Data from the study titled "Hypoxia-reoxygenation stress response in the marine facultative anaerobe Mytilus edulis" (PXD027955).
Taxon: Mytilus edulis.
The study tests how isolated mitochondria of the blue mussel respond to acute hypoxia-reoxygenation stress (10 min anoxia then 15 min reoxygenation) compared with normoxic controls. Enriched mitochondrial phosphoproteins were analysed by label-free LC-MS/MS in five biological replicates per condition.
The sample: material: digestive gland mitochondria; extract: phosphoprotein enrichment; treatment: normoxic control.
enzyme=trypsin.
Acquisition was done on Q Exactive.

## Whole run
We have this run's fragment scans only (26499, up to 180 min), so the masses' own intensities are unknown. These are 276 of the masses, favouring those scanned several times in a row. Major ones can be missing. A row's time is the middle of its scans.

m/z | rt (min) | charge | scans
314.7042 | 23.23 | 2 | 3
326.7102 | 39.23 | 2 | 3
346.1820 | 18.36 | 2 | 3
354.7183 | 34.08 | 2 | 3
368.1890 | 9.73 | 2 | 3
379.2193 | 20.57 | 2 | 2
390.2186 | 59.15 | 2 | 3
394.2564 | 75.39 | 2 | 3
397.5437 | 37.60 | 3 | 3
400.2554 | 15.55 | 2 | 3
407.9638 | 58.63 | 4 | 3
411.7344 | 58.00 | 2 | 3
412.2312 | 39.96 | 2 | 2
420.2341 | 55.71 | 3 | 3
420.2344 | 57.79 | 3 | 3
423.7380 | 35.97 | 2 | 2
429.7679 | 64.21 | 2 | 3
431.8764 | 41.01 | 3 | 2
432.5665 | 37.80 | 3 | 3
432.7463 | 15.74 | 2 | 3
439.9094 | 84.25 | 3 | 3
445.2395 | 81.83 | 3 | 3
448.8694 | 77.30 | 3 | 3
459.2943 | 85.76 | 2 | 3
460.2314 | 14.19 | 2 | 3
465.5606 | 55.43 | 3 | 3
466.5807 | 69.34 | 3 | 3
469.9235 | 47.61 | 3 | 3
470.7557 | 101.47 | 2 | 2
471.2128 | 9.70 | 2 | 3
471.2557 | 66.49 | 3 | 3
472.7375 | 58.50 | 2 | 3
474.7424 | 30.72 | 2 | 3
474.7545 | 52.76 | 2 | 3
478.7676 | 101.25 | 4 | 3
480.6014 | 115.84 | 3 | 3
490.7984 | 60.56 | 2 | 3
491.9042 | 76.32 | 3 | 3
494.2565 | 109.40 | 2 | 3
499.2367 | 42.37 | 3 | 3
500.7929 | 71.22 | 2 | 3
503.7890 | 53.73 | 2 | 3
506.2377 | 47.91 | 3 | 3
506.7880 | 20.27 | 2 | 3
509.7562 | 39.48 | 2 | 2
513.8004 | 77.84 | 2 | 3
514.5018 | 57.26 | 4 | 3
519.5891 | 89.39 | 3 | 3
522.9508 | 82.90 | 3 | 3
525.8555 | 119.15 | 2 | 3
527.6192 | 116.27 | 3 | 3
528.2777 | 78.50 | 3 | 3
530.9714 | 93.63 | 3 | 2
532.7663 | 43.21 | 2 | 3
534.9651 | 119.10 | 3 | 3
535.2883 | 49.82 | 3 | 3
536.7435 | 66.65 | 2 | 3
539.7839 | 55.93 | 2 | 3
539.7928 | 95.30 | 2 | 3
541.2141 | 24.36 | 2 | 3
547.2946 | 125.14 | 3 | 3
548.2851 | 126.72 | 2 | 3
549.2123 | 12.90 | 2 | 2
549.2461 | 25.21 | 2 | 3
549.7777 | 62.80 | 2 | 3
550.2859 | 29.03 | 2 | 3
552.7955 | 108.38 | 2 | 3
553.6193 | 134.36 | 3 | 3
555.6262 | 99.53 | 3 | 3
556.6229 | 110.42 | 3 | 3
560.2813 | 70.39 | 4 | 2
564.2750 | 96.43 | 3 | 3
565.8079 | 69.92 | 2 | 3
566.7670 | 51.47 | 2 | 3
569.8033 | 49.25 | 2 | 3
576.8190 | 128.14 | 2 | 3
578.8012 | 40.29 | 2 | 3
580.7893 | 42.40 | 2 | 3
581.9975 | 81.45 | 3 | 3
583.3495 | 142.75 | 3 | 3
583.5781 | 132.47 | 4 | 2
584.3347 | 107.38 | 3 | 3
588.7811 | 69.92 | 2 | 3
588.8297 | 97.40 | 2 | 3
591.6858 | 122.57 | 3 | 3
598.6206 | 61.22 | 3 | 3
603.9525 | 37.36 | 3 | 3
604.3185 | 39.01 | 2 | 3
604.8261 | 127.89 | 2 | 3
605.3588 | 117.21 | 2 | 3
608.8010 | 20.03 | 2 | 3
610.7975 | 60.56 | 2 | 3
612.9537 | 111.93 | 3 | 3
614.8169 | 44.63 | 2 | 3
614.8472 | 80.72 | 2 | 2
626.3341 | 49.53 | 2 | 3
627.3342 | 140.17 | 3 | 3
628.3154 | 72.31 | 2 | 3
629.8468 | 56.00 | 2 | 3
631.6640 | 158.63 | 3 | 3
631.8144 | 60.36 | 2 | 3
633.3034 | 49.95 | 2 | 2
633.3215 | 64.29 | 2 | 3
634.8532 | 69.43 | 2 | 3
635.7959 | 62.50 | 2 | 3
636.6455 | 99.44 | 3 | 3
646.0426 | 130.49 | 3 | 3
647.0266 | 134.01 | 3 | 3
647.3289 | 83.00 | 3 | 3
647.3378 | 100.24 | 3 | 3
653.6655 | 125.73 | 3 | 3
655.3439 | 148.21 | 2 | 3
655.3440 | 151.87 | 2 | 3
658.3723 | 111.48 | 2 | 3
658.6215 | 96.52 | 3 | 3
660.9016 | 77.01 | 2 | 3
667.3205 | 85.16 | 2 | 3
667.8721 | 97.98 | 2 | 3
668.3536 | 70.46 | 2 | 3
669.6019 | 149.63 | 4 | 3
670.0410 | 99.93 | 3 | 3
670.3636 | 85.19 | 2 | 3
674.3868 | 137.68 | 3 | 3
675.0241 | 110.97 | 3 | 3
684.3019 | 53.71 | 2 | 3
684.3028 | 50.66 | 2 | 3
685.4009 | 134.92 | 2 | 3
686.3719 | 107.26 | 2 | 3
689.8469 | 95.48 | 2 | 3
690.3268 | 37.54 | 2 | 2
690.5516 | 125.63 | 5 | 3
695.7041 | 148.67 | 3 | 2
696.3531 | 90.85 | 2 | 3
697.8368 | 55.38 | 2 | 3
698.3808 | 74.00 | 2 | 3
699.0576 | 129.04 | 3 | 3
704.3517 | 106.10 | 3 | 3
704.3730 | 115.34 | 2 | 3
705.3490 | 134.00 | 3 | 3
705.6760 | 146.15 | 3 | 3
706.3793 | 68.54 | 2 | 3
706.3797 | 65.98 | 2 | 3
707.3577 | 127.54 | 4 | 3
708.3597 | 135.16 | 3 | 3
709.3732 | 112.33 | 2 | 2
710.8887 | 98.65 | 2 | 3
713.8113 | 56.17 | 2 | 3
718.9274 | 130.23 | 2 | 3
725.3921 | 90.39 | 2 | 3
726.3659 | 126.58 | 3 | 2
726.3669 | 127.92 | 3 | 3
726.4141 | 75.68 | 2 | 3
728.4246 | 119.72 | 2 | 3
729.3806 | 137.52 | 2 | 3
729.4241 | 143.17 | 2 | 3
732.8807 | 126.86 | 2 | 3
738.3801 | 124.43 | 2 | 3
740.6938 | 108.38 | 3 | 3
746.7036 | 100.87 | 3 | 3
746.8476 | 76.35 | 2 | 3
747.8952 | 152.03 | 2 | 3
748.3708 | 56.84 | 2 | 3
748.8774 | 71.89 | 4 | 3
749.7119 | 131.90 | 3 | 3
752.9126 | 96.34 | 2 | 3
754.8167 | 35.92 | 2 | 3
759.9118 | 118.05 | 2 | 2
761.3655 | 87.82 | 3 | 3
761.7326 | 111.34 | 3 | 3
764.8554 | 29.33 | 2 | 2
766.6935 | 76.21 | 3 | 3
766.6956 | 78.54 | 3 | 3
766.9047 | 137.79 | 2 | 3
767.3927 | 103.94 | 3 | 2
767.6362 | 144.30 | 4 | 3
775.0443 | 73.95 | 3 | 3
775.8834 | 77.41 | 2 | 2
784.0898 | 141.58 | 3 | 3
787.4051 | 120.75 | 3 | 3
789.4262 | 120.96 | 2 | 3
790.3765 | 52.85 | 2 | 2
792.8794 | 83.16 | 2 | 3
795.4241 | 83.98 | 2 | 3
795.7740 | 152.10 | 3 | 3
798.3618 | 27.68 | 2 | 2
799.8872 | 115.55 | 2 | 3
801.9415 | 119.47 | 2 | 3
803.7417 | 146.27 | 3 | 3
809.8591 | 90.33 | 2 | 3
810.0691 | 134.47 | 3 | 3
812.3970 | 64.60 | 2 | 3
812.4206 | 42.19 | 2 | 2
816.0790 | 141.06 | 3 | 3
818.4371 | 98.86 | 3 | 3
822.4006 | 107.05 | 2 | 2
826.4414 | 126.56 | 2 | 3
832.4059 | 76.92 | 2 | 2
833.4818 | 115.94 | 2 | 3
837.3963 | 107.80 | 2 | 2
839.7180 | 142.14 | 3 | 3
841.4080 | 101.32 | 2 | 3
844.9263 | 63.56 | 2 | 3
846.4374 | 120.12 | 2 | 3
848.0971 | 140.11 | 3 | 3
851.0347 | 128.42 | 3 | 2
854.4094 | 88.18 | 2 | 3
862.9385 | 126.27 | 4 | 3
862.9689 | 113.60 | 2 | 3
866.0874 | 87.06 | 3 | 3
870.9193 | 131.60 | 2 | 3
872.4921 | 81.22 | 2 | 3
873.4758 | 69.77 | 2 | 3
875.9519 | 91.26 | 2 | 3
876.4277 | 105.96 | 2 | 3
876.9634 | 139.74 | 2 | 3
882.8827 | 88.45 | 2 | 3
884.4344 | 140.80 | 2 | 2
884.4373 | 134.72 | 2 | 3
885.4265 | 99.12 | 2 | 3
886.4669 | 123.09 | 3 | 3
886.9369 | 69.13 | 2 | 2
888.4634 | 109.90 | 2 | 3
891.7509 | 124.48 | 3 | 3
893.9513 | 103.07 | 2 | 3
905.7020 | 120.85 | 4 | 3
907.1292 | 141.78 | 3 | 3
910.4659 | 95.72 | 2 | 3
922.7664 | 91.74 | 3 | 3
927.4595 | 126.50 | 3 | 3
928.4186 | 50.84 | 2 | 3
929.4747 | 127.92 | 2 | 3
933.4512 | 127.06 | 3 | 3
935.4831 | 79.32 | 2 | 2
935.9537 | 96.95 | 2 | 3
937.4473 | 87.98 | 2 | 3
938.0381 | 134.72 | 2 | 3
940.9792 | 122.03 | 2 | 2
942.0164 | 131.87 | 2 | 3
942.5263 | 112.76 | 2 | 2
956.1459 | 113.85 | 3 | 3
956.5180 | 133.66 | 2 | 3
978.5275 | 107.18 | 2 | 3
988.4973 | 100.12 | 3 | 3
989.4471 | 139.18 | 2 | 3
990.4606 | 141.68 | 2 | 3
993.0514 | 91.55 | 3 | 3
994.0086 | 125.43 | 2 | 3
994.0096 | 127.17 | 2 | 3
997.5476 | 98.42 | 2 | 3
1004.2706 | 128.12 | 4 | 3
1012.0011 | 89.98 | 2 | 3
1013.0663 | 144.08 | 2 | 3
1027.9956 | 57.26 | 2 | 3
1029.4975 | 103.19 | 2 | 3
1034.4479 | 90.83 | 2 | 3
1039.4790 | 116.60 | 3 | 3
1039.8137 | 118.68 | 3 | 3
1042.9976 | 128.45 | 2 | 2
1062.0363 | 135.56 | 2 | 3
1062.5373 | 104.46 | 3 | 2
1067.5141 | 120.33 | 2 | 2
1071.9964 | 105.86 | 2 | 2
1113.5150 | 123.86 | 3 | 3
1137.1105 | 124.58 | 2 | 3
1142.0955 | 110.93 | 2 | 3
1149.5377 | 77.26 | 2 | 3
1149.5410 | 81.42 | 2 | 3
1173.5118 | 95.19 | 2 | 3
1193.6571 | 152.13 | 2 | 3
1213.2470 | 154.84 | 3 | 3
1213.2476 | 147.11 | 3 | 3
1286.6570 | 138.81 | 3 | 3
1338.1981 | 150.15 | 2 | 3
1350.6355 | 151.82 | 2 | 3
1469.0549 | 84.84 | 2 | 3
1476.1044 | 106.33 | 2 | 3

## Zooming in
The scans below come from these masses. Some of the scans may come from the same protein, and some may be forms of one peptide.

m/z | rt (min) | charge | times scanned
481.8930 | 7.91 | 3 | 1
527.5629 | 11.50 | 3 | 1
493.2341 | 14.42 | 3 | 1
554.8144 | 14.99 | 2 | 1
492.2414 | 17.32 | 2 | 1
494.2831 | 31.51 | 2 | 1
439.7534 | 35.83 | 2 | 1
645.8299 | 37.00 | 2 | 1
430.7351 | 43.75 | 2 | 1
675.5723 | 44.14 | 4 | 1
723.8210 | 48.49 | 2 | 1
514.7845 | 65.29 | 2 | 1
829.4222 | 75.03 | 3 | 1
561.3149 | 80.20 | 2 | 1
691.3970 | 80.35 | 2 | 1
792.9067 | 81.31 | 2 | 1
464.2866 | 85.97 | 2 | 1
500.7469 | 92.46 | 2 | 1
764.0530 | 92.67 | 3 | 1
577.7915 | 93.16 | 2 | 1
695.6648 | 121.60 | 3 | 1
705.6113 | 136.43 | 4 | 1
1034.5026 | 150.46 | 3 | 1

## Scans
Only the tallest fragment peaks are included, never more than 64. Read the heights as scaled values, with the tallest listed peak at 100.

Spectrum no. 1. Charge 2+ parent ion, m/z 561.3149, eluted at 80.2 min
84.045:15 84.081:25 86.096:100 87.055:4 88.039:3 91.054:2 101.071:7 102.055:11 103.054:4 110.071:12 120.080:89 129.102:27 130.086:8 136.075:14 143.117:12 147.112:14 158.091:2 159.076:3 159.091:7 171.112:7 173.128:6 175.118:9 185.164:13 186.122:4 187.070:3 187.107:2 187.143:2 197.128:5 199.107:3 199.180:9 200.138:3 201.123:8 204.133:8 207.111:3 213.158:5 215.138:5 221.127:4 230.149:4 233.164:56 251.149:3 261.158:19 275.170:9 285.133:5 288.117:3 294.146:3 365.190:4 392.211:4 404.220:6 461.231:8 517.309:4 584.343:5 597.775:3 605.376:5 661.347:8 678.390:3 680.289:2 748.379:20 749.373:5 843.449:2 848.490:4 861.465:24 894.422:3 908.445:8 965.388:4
Annotation:
y1 +K: 147.112
y2 +G: 204.133
y3 +A: 275.170
y5 +GE: 461.231
y7 +VT: 661.347
y8 +S: 748.379
y9 +L: 861.465
b2 +FI: 261.158
y1-18: 129.102
y1-17: 130.086
y2-18: 186.122
y2-17: 187.107
y9-18: 843.449
a2: 233.164
TG internal: 159.076
LS-28 internal: 173.128
GE internal: 187.070
LS internal: 201.123
TGE internal: 288.117
immonium E-18: 84.045
immonium K-17: 84.081
immonium L/I: 86.096
immonium E: 102.055
immonium F: 120.080
Peptide call: FILSVTGEAGK
Assignment confidence: 0.99
From: P2RX4 (MEDL_50704, A0A8S3U425)

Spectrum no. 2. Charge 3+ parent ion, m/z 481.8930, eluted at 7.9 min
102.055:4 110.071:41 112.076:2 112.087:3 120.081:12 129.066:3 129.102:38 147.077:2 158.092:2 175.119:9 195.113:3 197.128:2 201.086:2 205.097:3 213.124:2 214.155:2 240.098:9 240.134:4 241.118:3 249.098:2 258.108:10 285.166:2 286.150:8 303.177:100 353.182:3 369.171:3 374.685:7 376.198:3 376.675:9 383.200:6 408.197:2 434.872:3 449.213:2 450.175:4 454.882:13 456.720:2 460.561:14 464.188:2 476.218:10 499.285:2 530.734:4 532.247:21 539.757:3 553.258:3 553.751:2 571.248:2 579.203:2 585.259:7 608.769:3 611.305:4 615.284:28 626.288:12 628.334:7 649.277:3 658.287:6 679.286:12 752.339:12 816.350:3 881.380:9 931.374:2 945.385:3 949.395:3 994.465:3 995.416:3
Annotation:
y1 +R: 175.119
y2 +Q: 303.177
y4 +ND: 532.247
y5 +M(ox): 679.286
y6 +H: 816.350
y7 +E: 945.385
y10(2+) +EQL: 658.287
b4: 499.285
b5 +E: 628.334
b6(2+) +H: 383.200
b7(2+) +M(ox): 456.720
b9(2+) +ND: 571.248
y1-17: 158.092
y2-18: 285.166
y2-17: 286.150
y5-64: 615.284
y6-64: 752.339
y7-18(2+): 464.188
y8-64: 994.465
y9-17(2+): 585.259
y10-64(2+): 626.288
y10-18(2+): 649.277
b2-18: 240.134
b2-17: 241.118
b3-17: 369.171
b5-17: 611.305
b6-17(2+): 374.685
p-64(3+): 460.561
p-17(3+): 476.218
EQ-18 internal: 240.098
EQ internal: 258.108
immonium E: 102.055
immonium H: 110.071
immonium R-17: 112.087
Peptide call: KEQLEHM(ox)NDQR
Assignment confidence: 0.99
From: Eukaryotic translation initiation factor 3 subunit A (MEDL_7714, A0A8S3QB53)

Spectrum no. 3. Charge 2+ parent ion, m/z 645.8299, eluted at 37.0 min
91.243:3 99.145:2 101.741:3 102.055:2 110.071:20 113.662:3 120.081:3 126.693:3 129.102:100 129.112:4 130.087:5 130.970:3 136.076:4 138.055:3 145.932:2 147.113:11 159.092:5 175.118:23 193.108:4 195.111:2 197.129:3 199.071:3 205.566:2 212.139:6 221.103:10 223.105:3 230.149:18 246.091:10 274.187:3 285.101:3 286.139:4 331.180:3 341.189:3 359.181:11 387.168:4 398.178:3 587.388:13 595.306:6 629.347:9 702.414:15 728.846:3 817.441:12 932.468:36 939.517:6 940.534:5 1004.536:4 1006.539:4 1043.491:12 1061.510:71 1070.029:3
Annotation:
y1 +R: 175.118
y2 +V: 274.187
y5 +TLV: 587.388
y6 +D: 702.414
y7 +D: 817.441
y8 +D: 932.468
y9 +E: 1061.510
y10(2+) +K: 595.306
b2 +TK: 230.149
y9-18: 1043.491
b2-18: 212.139
immonium E: 102.055
immonium R: 129.112
Peptide call: TKEDDDTLVVR
Assignment confidence: 0.99
From: non-specific serine/threonine protein kinase (MEDL_68172, A0A8S3VGS3)

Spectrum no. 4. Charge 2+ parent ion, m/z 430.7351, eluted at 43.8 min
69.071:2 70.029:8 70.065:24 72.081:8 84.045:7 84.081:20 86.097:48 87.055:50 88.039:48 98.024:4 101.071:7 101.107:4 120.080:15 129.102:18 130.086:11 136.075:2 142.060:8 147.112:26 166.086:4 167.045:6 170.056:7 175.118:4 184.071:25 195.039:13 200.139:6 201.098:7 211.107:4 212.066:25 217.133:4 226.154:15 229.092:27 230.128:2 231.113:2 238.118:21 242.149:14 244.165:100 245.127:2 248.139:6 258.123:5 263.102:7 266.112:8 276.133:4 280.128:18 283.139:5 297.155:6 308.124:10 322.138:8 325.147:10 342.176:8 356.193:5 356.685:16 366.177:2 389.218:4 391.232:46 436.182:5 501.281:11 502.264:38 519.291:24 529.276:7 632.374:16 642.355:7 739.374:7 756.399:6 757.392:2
Annotation:
y1 +K: 147.112
y2 +P: 244.165
y3 +F: 391.232
y4 +Q: 519.291
y5 +I: 632.374
b2 +NN: 229.092
b3 +I: 342.176
y1-18: 129.102
y1-17: 130.086
y2-18: 226.154
y4-18: 501.281
y4-17: 502.264
b2-17: 212.066
b3-17: 325.147
a1: 87.055
a2: 201.098
FP-28 internal: 217.133
IQ internal: 242.149
FP internal: 245.127
QF-28 internal: 248.139
QF internal: 276.133
NIQ internal: 356.193
IQF internal: 389.218
immonium P: 70.065
immonium Q-17: 84.045
immonium K-17: 84.081
immonium L/I: 86.097
immonium Q: 101.071
immonium K: 101.107
immonium F: 120.080
Peptide call: NNIQFPK
Assignment confidence: 0.99
From: P2RX4 (MEDL_50704, A0A8S3U425)

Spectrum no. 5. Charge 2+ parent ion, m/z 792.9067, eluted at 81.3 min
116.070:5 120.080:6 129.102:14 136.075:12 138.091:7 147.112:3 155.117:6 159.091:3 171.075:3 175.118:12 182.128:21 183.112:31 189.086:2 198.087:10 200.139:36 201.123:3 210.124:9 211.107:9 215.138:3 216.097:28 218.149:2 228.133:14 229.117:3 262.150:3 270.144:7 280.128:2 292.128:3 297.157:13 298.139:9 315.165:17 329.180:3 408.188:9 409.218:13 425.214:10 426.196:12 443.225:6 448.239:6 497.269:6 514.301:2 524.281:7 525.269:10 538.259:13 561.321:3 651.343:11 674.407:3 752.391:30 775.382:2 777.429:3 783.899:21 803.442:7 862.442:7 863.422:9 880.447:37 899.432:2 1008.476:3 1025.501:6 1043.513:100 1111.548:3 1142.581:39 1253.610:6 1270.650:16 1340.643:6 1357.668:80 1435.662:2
Annotation:
y1 +R: 175.118
y2 +S: 262.150
y3 +F: 409.218
y4 +E: 538.259
y5 +I: 651.343
y6 +T: 752.391
y7 +Q: 880.447
y8 +Y: 1043.513
y9 +V: 1142.581
y11 +SQ: 1357.668
b2 +QV: 228.133
b3 +S: 315.165
b4 +Q: 443.225
y7-18: 862.442
y7-17: 863.422
y8-18: 1025.501
y10-17: 1253.610
y11-17: 1340.643
b2-18: 210.124
b2-17: 211.107
b3-18: 297.157
b3-17: 298.139
b4-18: 425.214
b4-17: 426.196
b5-18: 524.281
b5-17: 525.269
a2: 200.139
p-18(2+): 783.899
SQ-18 internal: 198.087
TI internal: 215.138
SQ internal: 216.097
YQ internal: 292.128
immonium F: 120.080
immonium Y: 136.075
Peptide call: QVSQVYQTIEFSR
Assignment confidence: 0.99
From: Eukaryotic translation initiation factor 3 subunit A (MEDL_7714, A0A8S3QB53)

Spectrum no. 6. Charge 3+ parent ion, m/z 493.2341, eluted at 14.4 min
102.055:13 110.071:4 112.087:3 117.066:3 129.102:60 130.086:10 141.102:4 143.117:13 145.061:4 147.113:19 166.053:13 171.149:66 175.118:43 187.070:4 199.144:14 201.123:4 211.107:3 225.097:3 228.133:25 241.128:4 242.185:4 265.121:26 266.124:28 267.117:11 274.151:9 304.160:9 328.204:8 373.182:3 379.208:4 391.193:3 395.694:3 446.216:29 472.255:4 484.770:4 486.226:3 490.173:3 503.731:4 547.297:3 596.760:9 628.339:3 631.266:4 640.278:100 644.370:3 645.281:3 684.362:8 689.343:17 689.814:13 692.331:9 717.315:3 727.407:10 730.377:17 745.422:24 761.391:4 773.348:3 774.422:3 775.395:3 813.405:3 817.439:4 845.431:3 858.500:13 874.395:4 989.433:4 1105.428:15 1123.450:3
Annotation:
y1 +R: 175.118
y3 +TD: 391.193
y4 +R: 547.297
y4(2+): 274.151
y6(2+) +QD: 395.694
y7(2+) +T: 446.216
y8(2+) +D: 503.731
y10(2+) +GE: 596.760
y11(2+) +S: 640.278
y12(2+) +V: 689.814
b2 +VV: 199.144
y3-18: 373.182
y6-17: 773.348
y7-17: 874.395
y8-17: 989.433
y11-18(2+): 631.266
a2: 171.149
SG-28 internal: 117.066
SG internal: 145.061
GE internal: 187.070
immonium E: 102.055
immonium R-17: 112.087
Peptide call: VVSGEDTQDRTDR
Assignment confidence: 0.99
From: Eukaryotic translation initiation factor 3 subunit A (MEDL_7714, A0A8S3QB53)

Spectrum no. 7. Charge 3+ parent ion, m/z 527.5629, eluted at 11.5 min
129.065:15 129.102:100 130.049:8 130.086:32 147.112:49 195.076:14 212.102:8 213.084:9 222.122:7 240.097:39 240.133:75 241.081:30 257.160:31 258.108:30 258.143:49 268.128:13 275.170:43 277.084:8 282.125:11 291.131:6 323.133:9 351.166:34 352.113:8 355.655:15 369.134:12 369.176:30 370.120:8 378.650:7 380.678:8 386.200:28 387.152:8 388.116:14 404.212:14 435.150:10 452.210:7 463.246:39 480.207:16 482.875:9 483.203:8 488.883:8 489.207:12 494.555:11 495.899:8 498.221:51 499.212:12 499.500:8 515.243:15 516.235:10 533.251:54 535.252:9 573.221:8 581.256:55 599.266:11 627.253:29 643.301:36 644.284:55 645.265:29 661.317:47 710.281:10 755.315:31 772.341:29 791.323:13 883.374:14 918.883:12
Annotation:
y1 +K: 147.112
y2 +Q: 275.170
y3 +E: 404.212
y4 +E: 533.251
y5 +Q: 661.317
b2 +EK: 258.143
b4 +EE: 516.235
y1-18: 129.102
y1-17: 130.086
y2-18: 257.160
y3-18: 386.200
y4-18: 515.243
y5-18: 643.301
y5-17: 644.284
y6-17: 772.341
b2-18: 240.133
b3-18: 369.176
b4-18: 498.221
b5-64: 599.266
b5-18(2+): 323.133
EQ-18 internal: 240.097
EQ internal: 258.108
EM(ox) internal: 277.084
Peptide call: EKEEM(ox)EQQEEQK
Assignment confidence: 0.98
From: Eukaryotic translation initiation factor 3 subunit A (MEDL_7714, A0A8S3QB53)

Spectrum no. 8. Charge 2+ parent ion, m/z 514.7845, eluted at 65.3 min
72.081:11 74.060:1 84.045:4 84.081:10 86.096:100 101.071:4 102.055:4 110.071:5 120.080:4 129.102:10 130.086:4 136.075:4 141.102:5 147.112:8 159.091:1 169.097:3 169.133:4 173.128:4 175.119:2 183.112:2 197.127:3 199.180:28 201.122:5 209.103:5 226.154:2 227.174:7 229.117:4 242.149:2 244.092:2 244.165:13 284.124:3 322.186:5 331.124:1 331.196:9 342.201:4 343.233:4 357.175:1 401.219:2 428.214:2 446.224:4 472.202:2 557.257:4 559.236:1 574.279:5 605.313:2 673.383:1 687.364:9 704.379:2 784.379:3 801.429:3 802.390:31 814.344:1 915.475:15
Annotation:
y1 +K: 147.112
y2 +P: 244.165
y3 +S: 331.196
y4 +D: 446.224
y5 +Q: 574.279
y6 +L: 687.364
y7 +D: 802.390
y8 +L: 915.475
b2 +IL: 227.174
b3 +D: 342.201
y1-18: 129.102
y1-17: 130.086
y2-18: 226.154
y4-18: 428.214
y5-17: 557.257
y7-18: 784.379
a2: 199.180
LD-28 internal: 201.122
LD internal: 229.117
LQ internal: 242.149
QD internal: 244.092
QDS internal: 331.124
DLQ internal: 357.175
DLQD internal: 472.202
immonium Q-17: 84.045
immonium K-17: 84.081
immonium L/I: 86.096
immonium Q: 101.071
Peptide call: ILDLQDSPK
Assignment confidence: 0.99
From: Uncharacterized protein (MEDL_62864, A0A8S3V8P7)

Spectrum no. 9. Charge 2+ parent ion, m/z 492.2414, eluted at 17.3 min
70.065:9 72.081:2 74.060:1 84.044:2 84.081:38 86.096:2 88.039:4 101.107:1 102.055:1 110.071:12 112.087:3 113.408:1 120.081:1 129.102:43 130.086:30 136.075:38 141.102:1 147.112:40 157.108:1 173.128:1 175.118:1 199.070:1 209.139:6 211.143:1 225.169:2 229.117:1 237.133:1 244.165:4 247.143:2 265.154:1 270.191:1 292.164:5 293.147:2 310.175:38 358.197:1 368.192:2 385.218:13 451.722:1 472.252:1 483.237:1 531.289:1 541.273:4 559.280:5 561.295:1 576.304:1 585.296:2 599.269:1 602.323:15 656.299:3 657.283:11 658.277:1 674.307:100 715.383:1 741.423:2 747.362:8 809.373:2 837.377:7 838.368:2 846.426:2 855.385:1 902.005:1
Annotation:
y1 +K: 147.112
y2 +Y: 310.175
y5 +SSD: 599.269
b2 +RL: 270.191
b3 +D: 385.218
b4 +S: 472.252
b5 +S: 559.280
b6 +D: 674.307
b7 +Y: 837.377
y1-18: 129.102
y1-17: 130.086
y2-18: 292.164
y2-17: 293.147
y7-18: 809.373
b3-17: 368.192
b5-18: 541.273
b6-18: 656.299
b6-17: 657.283
a5: 531.289
p-18(2+): 483.237
LD internal: 229.117
immonium K-17: 84.081
immonium L/I: 86.096
immonium D: 88.039
immonium K: 101.107
immonium R-17: 112.087
immonium Y: 136.075
Peptide call: RLDSSDYK
Assignment confidence: 0.99
From: P2RX4 (MEDL_50704, A0A8S3U425)

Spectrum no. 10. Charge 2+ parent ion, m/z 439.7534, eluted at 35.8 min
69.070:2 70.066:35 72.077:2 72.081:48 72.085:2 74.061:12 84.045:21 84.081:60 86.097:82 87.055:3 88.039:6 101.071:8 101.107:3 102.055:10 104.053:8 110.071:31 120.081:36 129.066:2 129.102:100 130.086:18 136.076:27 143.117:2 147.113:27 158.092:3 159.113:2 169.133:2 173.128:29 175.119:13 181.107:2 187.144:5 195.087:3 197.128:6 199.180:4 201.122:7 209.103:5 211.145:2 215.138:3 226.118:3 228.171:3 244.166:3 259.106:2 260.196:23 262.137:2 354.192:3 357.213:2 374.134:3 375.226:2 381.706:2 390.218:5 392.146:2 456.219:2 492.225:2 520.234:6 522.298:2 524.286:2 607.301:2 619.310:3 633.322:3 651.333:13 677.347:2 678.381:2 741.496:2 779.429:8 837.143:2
Annotation:
y1 +K: 147.113
y2 +L: 260.196
y3 +D: 375.226
y4 +F: 522.298
y5 +E: 651.333
y6 +K: 779.429
y6(2+): 390.218
b2 +VK: 228.171
b3 +E: 357.213
b5 +FD: 619.310
y1-18: 129.102
y1-17: 130.086
y5-18: 633.322
y6-17(2+): 381.706
b2-17: 211.145
EFD-18 internal: 374.134
EFD internal: 392.146
immonium V: 72.081
immonium E-18: 84.045
immonium K-17: 84.081
immonium L/I: 86.097
immonium D: 88.039
immonium K: 101.107
immonium E: 102.055
immonium F: 120.081
Peptide call: VKEFDLK
Assignment confidence: 0.99
From: Eukaryotic translation initiation factor 3 subunit A (MEDL_7714, A0A8S3QB53)

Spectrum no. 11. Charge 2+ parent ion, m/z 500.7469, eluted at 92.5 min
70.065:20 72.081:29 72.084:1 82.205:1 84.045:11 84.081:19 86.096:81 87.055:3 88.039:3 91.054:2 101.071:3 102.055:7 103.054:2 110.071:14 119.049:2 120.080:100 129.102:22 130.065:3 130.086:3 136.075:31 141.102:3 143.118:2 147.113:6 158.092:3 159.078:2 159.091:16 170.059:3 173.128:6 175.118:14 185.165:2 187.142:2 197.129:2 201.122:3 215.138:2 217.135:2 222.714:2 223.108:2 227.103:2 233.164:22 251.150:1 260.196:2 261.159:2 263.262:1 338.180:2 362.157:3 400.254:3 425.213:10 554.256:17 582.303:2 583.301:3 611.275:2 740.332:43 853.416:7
Annotation:
y1 +R: 175.118
y2 +Y: 338.180
y3 +S: 425.213
y4 +E: 554.256
y5 +W: 740.332
y6 +L: 853.416
b2 +FL: 261.159
y1-17: 158.092
y5-17(2+): 362.157
a2: 233.164
immonium E-18: 84.045
immonium L/I: 86.096
immonium E: 102.055
immonium F: 120.080
immonium Y: 136.075
immonium W: 159.091
Peptide call: FLWESYR
Assignment confidence: 0.99
From: Eukaryotic translation initiation factor 3 subunit A (MEDL_7714, A0A8S3QB53)

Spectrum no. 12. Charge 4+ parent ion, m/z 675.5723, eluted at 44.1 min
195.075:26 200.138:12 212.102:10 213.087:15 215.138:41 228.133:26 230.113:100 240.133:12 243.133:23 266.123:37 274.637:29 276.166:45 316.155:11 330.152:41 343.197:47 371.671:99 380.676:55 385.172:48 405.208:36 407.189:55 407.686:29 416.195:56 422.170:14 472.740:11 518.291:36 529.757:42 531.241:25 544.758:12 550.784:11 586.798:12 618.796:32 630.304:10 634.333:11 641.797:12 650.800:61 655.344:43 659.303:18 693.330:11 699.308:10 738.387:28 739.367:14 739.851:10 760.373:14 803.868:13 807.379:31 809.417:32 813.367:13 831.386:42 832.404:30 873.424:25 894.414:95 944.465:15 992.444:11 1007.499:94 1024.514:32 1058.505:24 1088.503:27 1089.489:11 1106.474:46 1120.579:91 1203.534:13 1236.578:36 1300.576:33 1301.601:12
Annotation:
y2 +TR: 276.166
y3 +E: 405.208
y4 +L: 518.291
y5 +H: 655.344
y7 +AM(ox): 873.424
y9 +SQ: 1088.503
y9(2+): 544.758
y10 +D: 1203.534
y11 +P: 1300.576
y11(2+): 650.800
b2 +HQ: 266.123
b4 +HQ: 531.241
b5 +Q: 659.303
b5(2+): 330.152
b6(2+) +T: 380.676
b7 +A: 831.386
b7(2+): 416.195
b8 +I: 944.465
b8(2+): 472.740
b9 +N: 1058.505
b9(2+): 529.757
y6-64: 738.387
y7-64: 809.417
y9-64: 1024.514
y11-64(2+): 618.796
y11-18(2+): 641.797
y12-17(2+): 699.308
b3-18: 385.172
b6-18(2+): 371.671
b7-18: 813.367
b7-18(2+): 407.189
b7-17(2+): 407.686
IN-28 internal: 200.138
NP internal: 212.102
PD internal: 213.087
LE-28 internal: 215.138
IN internal: 228.133
QT internal: 230.113
LE internal: 243.133
Peptide call: HQHQQTAINLNNPDSQAM(ox)HLETR
Assignment confidence: 0.99
From: Eukaryotic translation initiation factor 3 subunit A (MEDL_7714, A0A8S3QB53)

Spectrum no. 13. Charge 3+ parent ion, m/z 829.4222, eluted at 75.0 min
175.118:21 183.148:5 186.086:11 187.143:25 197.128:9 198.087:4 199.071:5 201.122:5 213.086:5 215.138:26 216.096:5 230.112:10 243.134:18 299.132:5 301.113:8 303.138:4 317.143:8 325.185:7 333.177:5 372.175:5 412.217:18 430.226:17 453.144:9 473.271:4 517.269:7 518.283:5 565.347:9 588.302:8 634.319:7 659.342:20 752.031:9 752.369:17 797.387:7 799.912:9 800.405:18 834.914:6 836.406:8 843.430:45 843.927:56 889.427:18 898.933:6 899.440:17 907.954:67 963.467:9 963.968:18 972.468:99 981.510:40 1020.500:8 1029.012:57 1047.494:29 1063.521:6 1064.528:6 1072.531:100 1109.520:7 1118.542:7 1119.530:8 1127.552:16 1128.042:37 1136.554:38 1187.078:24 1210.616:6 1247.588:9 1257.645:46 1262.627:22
Annotation:
y1 +R: 175.118
y5: 517.269
y6 +A: 588.302
y7 +A: 659.342
y9 +TE: 889.427
y11 +SA: 1047.494
y13 +PI: 1257.645
y16(2+) +ANR: 799.912
y17(2+) +S: 843.430
y18(2+) +E: 907.954
y19(2+) +E: 972.468
y20(2+) +L: 1029.012
y21(2+) +S: 1072.531
y22(2+) +Q: 1136.554
y23(2+) +T: 1187.078
b2 +IT: 215.138
b4 +QS: 430.226
y17-17(2+): 834.914
y18-18(2+): 898.933
y18-17(2+): 899.440
y19-18(2+): 963.467
y19-17(2+): 963.968
y20-17(2+): 1020.500
y21-18(2+): 1063.521
y22-18(2+): 1127.552
y22-17(2+): 1128.042
b2-18: 197.128
b3-18: 325.185
b4-18: 412.217
a2: 187.143
AN internal: 186.086
QS-18 internal: 198.087
SL internal: 201.122
QS internal: 216.096
TQ internal: 230.112
LE internal: 243.134
TQS-18 internal: 299.132
TQS internal: 317.143
LEE internal: 372.175
y17(2+) 13C: 843.927
Peptide call: ITQSLEESANRPISATEAAAAAER
Assignment confidence: 0.99
From: HECT-type E3 ubiquitin transferase (MEDL_43243, A0A8S3TA28)

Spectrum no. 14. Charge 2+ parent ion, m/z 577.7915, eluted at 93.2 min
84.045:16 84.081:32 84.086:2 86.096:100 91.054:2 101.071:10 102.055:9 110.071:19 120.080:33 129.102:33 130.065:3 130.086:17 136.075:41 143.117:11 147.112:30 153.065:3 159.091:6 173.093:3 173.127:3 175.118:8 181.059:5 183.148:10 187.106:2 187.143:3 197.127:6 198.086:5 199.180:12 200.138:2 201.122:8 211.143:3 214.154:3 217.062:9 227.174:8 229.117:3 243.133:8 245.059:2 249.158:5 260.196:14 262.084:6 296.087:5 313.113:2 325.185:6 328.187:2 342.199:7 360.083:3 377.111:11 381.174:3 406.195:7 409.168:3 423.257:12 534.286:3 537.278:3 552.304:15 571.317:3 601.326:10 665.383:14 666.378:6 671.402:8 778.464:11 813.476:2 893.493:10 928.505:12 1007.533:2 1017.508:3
Annotation:
y1 +K: 147.112
y2 +L: 260.196
y3 +Y: 423.257
y4 +E: 552.304
y5 +I: 665.383
y6 +L: 778.464
y7 +D: 893.493
y8 +N: 1007.533
b2 +M(ox)N: 262.084
b3 +D: 377.111
y1-18: 129.102
y1-17: 130.086
y4-18: 534.286
b2-64: 198.086
b2-17: 245.059
b3-64: 313.113
b3-17: 360.083
LI-28 internal: 199.180
DL-28 internal: 201.122
LI internal: 227.174
DL internal: 229.117
IE internal: 243.133
DLI internal: 342.199
IEY internal: 406.195
immonium E-18: 84.045
immonium K-17: 84.081
immonium L/I: 86.096
immonium E: 102.055
immonium Y: 136.075
Peptide call: M(ox)NDLIEYLK
Assignment confidence: 0.99
From: Profilin (MEDL_34394, A0A8S3SJR8)

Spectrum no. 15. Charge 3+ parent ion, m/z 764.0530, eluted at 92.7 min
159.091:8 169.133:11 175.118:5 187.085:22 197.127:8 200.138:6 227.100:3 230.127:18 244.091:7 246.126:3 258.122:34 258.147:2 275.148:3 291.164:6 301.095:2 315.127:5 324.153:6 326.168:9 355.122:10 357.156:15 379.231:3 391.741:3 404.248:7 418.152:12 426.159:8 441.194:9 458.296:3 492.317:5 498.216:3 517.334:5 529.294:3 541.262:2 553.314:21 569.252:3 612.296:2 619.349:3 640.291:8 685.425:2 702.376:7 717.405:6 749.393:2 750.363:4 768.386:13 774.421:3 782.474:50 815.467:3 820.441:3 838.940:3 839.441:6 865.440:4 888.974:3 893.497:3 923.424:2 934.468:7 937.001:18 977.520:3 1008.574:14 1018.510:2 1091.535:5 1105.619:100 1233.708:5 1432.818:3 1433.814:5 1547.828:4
Annotation:
y3 +GSK: 291.164
y4 +L: 404.248
y5 +L: 517.334
y7 +PA: 685.425
y8 +P: 782.474
y8(2+): 391.741
y10 +PE: 1008.574
y11 +P: 1105.619
y11(2+): 553.314
y12 +K: 1233.708
y15 +GAA: 1432.818
y16 +N(deam): 1547.828
y16(2+): 774.421
y17(2+) +E: 838.940
y19(2+) +PV: 937.001
b2 +AW: 258.122
b3 +C(cam): 418.152
y9-18: 893.497
a2: 230.127
PV-28 internal: 169.133
PV internal: 197.127
AK internal: 200.138
PE internal: 227.100
N(deam)GA internal: 244.091
N(deam)GAA internal: 315.127
PPE internal: 324.153
PVE internal: 326.168
C(cam)PV internal: 357.156
PPAL internal: 379.231
PVEN(deam) internal: 441.194
PPALL internal: 492.317
PVEN(deam)G internal: 498.216
PVEN(deam)GA internal: 569.252
immonium W: 159.091
y17(2+) 13C: 839.441
y15 13C: 1433.814
Peptide call: AWC(cam)PVEN(deam)GAAKPPEPPALLGSK
Assignment confidence: 0.80
From: P2RX4 (MEDL_50704, A0A8S3U425), if the peptide is right

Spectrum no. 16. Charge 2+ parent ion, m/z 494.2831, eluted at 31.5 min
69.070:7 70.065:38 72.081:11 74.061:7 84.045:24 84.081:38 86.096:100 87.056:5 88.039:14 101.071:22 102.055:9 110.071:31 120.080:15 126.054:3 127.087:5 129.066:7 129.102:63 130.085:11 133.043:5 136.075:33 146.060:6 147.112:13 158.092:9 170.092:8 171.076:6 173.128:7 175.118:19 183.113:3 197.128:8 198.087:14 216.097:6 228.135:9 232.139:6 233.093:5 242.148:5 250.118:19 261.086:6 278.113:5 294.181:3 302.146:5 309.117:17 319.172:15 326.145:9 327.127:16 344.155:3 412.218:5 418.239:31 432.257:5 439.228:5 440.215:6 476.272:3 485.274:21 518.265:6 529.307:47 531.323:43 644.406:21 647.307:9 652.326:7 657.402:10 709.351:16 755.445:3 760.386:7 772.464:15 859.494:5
Annotation:
y1 +R: 175.118
y2 +G: 232.139
y3 +S: 319.172
y4 +V: 418.239
y5 +I: 531.323
y6 +I: 644.406
y7 +Q: 772.464
y8 +S: 859.494
b2 +QS: 216.097
b3 +Q: 344.155
y1-17: 158.092
y3-17: 302.146
y7-17: 755.445
b2-18: 198.087
b3-18: 326.145
b3-17: 327.127
b4-18: 439.228
b4-17: 440.215
a1: 101.071
p-18(2+): 485.274
QI internal: 242.148
immonium V: 72.081
immonium Q-17: 84.045
immonium L/I: 86.096
Peptide call: QSQIIVSGR
Assignment confidence: 0.99
From: non-specific serine/threonine protein kinase (MEDL_68172, A0A8S3VGS3)

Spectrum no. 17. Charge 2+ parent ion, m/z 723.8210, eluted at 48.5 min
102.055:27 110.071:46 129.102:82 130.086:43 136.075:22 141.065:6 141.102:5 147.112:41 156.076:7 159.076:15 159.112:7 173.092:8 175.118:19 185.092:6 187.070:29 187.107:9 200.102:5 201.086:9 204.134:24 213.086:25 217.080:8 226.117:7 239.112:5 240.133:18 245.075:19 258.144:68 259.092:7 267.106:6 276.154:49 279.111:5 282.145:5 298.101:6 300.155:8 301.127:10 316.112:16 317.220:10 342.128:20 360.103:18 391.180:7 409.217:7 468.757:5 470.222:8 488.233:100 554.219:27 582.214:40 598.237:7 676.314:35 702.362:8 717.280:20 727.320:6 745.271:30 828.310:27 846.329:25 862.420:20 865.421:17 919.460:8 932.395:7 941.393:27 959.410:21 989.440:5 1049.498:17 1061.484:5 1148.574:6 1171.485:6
Annotation:
y1 +K: 147.112
y2 +E: 276.154
y3 +D: 391.180
y4 +P: 488.233
y6 +TI: 702.362
y7 +Y: 865.421
b2 +GE: 187.070
b3 +E: 316.112
b5 +EH: 582.214
b6 +Y: 745.271
b7 +T: 846.329
b8 +I: 959.410
b10 +PD: 1171.485
y1-18: 129.102
y1-17: 130.086
y2-18: 258.144
y4-18: 470.222
b3-18: 298.101
b7-18: 828.310
b8-18: 941.393
a2: 159.076
a5: 554.219
a6: 717.280
PD-28 internal: 185.092
PD internal: 213.086
DE-28 internal: 217.080
EH-28 internal: 239.112
DE internal: 245.075
EE internal: 259.092
EH internal: 267.106
HY internal: 301.127
PDE internal: 342.128
immonium E: 102.055
immonium H: 110.071
immonium Y: 136.075
Peptide call: GEEEHYTIPDEK
Assignment confidence: 0.99
From: Phosphoinositide phospholipase C (MEDL_26753, A0A8S3RT83)

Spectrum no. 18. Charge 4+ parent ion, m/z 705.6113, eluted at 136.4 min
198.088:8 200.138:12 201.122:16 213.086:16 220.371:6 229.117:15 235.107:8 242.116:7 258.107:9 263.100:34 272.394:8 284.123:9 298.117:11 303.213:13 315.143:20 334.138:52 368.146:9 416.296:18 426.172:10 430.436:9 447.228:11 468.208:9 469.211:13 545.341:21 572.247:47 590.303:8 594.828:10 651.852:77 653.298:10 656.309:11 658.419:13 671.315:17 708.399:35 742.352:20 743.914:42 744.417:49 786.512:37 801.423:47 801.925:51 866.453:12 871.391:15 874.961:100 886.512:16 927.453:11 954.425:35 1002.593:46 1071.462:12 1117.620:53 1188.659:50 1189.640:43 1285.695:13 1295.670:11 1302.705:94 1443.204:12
Annotation:
y2 +KR: 303.213
y3 +L: 416.296
y4 +E: 545.341
y5 +L: 658.419
y6 +K: 786.512
y8 +TD: 1002.593
y9 +D: 1117.620
y10 +A: 1188.659
y10(2+): 594.828
y11 +N: 1302.705
y11(2+): 651.852
y12(2+) +I: 708.399
y13(2+) +A: 743.914
y14(2+) +D: 801.423
y15(2+) +F: 874.961
b2 +WQ: 315.143
b4 +QE: 572.247
b5 +V: 671.315
b6 +A: 742.352
b7 +E: 871.391
y3-17(2+): 200.138
y15-17(2+): 866.453
b2-17: 298.117
b3-17: 426.172
b5-18: 653.298
b8-18: 954.425
TV internal: 201.122
EV internal: 229.117
FD-28 internal: 235.107
QE internal: 258.107
FD internal: 263.100
FDA internal: 334.138
y13(2+) 13C: 744.417
y14(2+) 13C: 801.925
Peptide call: WQQEVAETVFDAINADTDKLELKR
Assignment confidence: 0.99
From: G protein-coupled receptor kinase (MEDL_19273, A0A8S3R882)

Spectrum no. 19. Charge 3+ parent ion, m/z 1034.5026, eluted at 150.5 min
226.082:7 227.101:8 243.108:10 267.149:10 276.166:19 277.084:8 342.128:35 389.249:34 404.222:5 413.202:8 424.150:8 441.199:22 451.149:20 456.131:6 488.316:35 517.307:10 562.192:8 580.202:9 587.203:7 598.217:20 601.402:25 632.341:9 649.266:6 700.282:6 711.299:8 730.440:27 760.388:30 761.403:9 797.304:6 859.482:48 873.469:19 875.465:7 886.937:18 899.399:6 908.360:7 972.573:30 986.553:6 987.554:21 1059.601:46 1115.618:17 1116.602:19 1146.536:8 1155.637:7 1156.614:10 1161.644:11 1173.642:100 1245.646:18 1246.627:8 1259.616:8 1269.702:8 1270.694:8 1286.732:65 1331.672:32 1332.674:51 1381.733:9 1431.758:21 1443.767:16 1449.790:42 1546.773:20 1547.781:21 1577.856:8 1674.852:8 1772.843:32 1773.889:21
Annotation:
y2 +TR: 276.166
y3 +I: 389.249
y4 +V: 488.316
y5 +I: 601.402
y6 +E: 730.440
y7 +E: 859.482
y8 +L: 972.573
y9 +S: 1059.601
y10 +N: 1173.642
y11 +L: 1286.732
y12 +Y: 1449.790
y13 +Q: 1577.856
b4: 451.149
b5 +F: 598.217
b6 +I: 711.299
y10-18: 1155.637
y10-17: 1156.614
y11-17: 1269.702
y14-17: 1674.852
b5-18: 580.202
NQ internal: 243.108
M(ox)E internal: 277.084
M(ox)EF internal: 424.150
Peptide call: SSM(ox)EFINQNDDLNQYLNSLEEIVITR
Assignment confidence: 0.90
From: Eukaryotic translation initiation factor 3 subunit A (MEDL_7714, A0A8S3QB53)

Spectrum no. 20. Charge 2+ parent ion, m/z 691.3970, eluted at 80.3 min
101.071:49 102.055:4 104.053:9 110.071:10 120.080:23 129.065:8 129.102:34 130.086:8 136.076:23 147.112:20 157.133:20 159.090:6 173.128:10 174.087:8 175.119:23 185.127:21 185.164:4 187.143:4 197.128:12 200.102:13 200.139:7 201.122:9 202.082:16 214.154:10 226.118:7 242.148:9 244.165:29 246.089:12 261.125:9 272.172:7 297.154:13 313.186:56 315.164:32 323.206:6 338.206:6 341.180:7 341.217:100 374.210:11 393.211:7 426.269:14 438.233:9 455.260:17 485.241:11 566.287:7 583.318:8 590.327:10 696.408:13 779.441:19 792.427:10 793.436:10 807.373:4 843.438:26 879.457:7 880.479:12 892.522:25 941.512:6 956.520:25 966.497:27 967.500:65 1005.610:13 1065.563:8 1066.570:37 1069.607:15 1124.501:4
Annotation:
y1 +K: 147.112
y2 +P: 244.165
y3 +P: 341.217
y4 +N: 455.260
y5 +Q: 583.318
y6 +L: 696.408
y7 +M(ox): 843.438
y8 +L: 956.520
y9 +L: 1069.607
b2 +LA: 185.127
b3 +Q: 313.186
b4 +L: 426.269
y1-18: 129.102
y1-17: 130.086
y3-18: 323.206
y4-17: 438.233
y5-17: 566.287
y7-64: 779.441
y8-64: 892.522
y9-64: 1005.610
a2: 157.133
LLM(ox) internal: 374.210
immonium Q: 101.071
immonium M: 104.053
Peptide call: LAQLLM(ox)LQNPPK
Assignment confidence: 0.99
From: Eukaryotic translation initiation factor 3 subunit A (MEDL_7714, A0A8S3QB53)

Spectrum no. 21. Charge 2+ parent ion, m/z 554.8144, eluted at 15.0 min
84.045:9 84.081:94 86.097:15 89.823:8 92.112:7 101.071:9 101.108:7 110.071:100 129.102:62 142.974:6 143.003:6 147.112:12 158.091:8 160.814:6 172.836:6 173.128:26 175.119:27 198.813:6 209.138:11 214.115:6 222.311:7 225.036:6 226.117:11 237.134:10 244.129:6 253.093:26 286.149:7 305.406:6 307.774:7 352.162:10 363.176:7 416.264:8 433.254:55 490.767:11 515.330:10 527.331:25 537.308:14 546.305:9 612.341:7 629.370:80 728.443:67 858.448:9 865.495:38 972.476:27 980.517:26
Annotation:
y1 +R: 175.119
y3 +LQ: 416.264
y4 +V: 515.330
y5 +N: 629.370
y6 +V: 728.443
y7 +H: 865.495
y7(2+): 433.254
y8 +D: 980.517
y8(2+): 490.767
b2 +KD: 244.129
y1-17: 158.091
y2-17: 286.149
y5-17: 612.341
b2-18: 226.117
b3-18: 363.176
a1: 101.108
p-17(2+): 546.305
HV-28 internal: 209.138
HV internal: 237.134
DH internal: 253.093
DHV internal: 352.162
immonium Q-17: 84.045
immonium K-17: 84.081
immonium L/I: 86.097
immonium Q: 101.071
immonium H: 110.071
Peptide call: KDHVNVLQR
Assignment confidence: 0.99
From: Eukaryotic translation initiation factor 3 subunit A (MEDL_7714, A0A8S3QB53)

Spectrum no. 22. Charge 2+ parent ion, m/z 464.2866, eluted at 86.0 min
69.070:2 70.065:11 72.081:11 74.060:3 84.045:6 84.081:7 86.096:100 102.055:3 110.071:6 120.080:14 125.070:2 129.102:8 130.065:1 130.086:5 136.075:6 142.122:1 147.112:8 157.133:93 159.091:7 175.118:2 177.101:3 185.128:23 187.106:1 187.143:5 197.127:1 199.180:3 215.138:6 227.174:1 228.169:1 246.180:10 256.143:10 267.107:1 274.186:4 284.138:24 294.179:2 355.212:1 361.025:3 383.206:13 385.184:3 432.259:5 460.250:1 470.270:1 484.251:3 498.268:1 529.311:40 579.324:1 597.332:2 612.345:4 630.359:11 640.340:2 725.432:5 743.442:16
Annotation:
y1 +K: 147.112
y2 +V: 246.180
y3 +W: 432.259
y4 +P: 529.311
y5 +T: 630.359
y6 +L: 743.442
b2 +AI: 185.128
y1-18: 129.102
y1-17: 130.086
y2-18: 228.169
y5-18: 612.345
y6-18: 725.432
a2: 157.133
LT-28 internal: 187.143
LT-18 internal: 197.127
IL-28 internal: 199.180
LT internal: 215.138
IL internal: 227.174
PW-28 internal: 256.143
PW internal: 284.138
PWV internal: 383.206
TPW internal: 385.184
TPWV internal: 484.251
LTPW internal: 498.268
immonium P: 70.065
immonium V: 72.081
immonium T: 74.060
immonium K-17: 84.081
immonium L/I: 86.096
immonium W: 159.091
Peptide call: AILTPWVK
Assignment confidence: 0.99
From: Eukaryotic translation initiation factor 3 subunit A (MEDL_7714, A0A8S3QB53)

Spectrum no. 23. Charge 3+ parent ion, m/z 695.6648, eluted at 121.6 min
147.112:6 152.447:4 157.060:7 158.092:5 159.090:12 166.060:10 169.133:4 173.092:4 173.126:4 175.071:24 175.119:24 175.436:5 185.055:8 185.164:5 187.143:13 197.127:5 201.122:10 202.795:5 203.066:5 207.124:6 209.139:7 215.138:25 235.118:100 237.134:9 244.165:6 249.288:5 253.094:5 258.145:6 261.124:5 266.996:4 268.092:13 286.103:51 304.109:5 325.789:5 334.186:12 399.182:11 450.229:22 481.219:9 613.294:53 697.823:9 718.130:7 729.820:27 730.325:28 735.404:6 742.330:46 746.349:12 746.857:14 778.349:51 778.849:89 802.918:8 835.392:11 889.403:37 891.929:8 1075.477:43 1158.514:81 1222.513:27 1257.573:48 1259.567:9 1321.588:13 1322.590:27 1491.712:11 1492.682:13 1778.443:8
Annotation:
y1 +R: 175.119
y4 +TSS: 450.229
y5 +Y: 613.294
y6 +E: 742.330
y7 +F: 889.403
y8 +W: 1075.477
y9 +M(ox): 1222.513
y10 +V: 1321.588
y11(2+) +H: 729.820
y12(2+) +P: 778.349
b2 +DS: 203.066
b3 +T: 304.109
y1-17: 158.092
y9-64: 1158.514
y11-64(2+): 697.823
y12-64(2+): 746.349
b2-18: 185.055
b3-18: 286.103
b4-18: 399.182
a2: 175.071
TL-28 internal: 187.143
TL-18 internal: 197.127
PH-28 internal: 207.124
HV-28 internal: 209.139
TL internal: 215.138
PH internal: 235.118
HV internal: 237.134
PHV internal: 334.186
PHVM(ox) internal: 481.219
immonium W: 159.090
y11(2+) 13C: 730.325
y12-64(2+) 13C: 746.857
y12(2+) 13C: 778.849
Peptide call: DSTLIPHVM(ox)WFEYTSSR
Assignment confidence: 0.99
From: Dolichyldiphosphatase (MEDL_6285, A0A8S3QAS3)

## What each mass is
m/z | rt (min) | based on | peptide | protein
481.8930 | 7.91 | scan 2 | KEQLEHM(ox)NDQR | Eukaryotic translation initiation factor 3 subunit A (A0A8S3QB53)
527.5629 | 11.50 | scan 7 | EKEEM(ox)EQQEEQK | Eukaryotic translation initiation factor 3 subunit A (A0A8S3QB53)
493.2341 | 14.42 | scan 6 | VVSGEDTQDRTDR | Eukaryotic translation initiation factor 3 subunit A (A0A8S3QB53)
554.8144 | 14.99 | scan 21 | KDHVNVLQR | Eukaryotic translation initiation factor 3 subunit A (A0A8S3QB53)
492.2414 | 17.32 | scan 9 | RLDSSDYK | P2RX4 (A0A8S3U425)
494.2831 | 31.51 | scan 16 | QSQIIVSGR | non-specific serine/threonine protein kinase (A0A8S3VGS3)
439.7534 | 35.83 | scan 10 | VKEFDLK | Eukaryotic translation initiation factor 3 subunit A (A0A8S3QB53)
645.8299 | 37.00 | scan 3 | TKEDDDTLVVR | non-specific serine/threonine protein kinase (A0A8S3VGS3)
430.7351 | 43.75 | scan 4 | NNIQFPK | P2RX4 (A0A8S3U425)
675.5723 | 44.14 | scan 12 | HQHQQTAINLNNPDSQAM(ox)HLETR | Eukaryotic translation initiation factor 3 subunit A (A0A8S3QB53)
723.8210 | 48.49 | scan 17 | GEEEHYTIPDEK | Phosphoinositide phospholipase C (A0A8S3RT83)
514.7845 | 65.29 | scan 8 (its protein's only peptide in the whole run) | ILDLQDSPK | Uncharacterized protein (A0A8S3V8P7) (rests on one peptide)
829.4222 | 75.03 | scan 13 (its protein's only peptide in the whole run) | ITQSLEESANRPISATEAAAAAER | HECT-type E3 ubiquitin transferase (A0A8S3TA28) (rests on one peptide)
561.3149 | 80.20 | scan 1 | FILSVTGEAGK | P2RX4 (A0A8S3U425)
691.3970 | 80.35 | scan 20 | LAQLLM(ox)LQNPPK | Eukaryotic translation initiation factor 3 subunit A (A0A8S3QB53)
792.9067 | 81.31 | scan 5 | QVSQVYQTIEFSR | Eukaryotic translation initiation factor 3 subunit A (A0A8S3QB53)
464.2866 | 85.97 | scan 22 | AILTPWVK | Eukaryotic translation initiation factor 3 subunit A (A0A8S3QB53)
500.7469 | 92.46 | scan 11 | FLWESYR | Eukaryotic translation initiation factor 3 subunit A (A0A8S3QB53)
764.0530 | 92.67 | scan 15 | AWC(cam)PVEN(deam)GAAKPPEPPALLGSK (uncertain) | P2RX4 (A0A8S3U425), if the peptide is right
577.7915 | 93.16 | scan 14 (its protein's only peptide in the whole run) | M(ox)NDLIEYLK | Profilin (A0A8S3SJR8) (rests on one peptide)
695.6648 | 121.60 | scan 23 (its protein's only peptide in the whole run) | DSTLIPHVM(ox)WFEYTSSR | Dolichyldiphosphatase (A0A8S3QAS3) (rests on one peptide)
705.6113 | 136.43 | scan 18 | WQQEVAETVFDAINADTDKLELKR | G protein-coupled receptor kinase (A0A8S3R882)
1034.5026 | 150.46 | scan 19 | SSM(ox)EFINQNDDLNQYLNSLEEIVITR | Eukaryotic translation initiation factor 3 subunit A (A0A8S3QB53)

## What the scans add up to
- Scans 1, 4 and 9: 3 peptides of P2RX4 (MEDL_50704, A0A8S3U425). These scans cover residues 199-205, 285-292 and 323-333 of its 408 residues. Scan 15 may belong here too.
- Scans 2, 5, 6, 7, 10, 11, 12, 19, 20, 21 and 22: 11 peptides of Eukaryotic translation initiation factor 3 subunit A (MEDL_7714, A0A8S3QB53). These scans cover residues 131-158, 211-233, 355-366, 409-434, 438-450, 559-567, 575-597 and 772-778 of its 1227 residues.
- Scans 3 and 16: 2 peptides of non-specific serine/threonine protein kinase (MEDL_68172, A0A8S3VGS3). These scans cover residues 434-442 and 572-582 of its 1050 residues.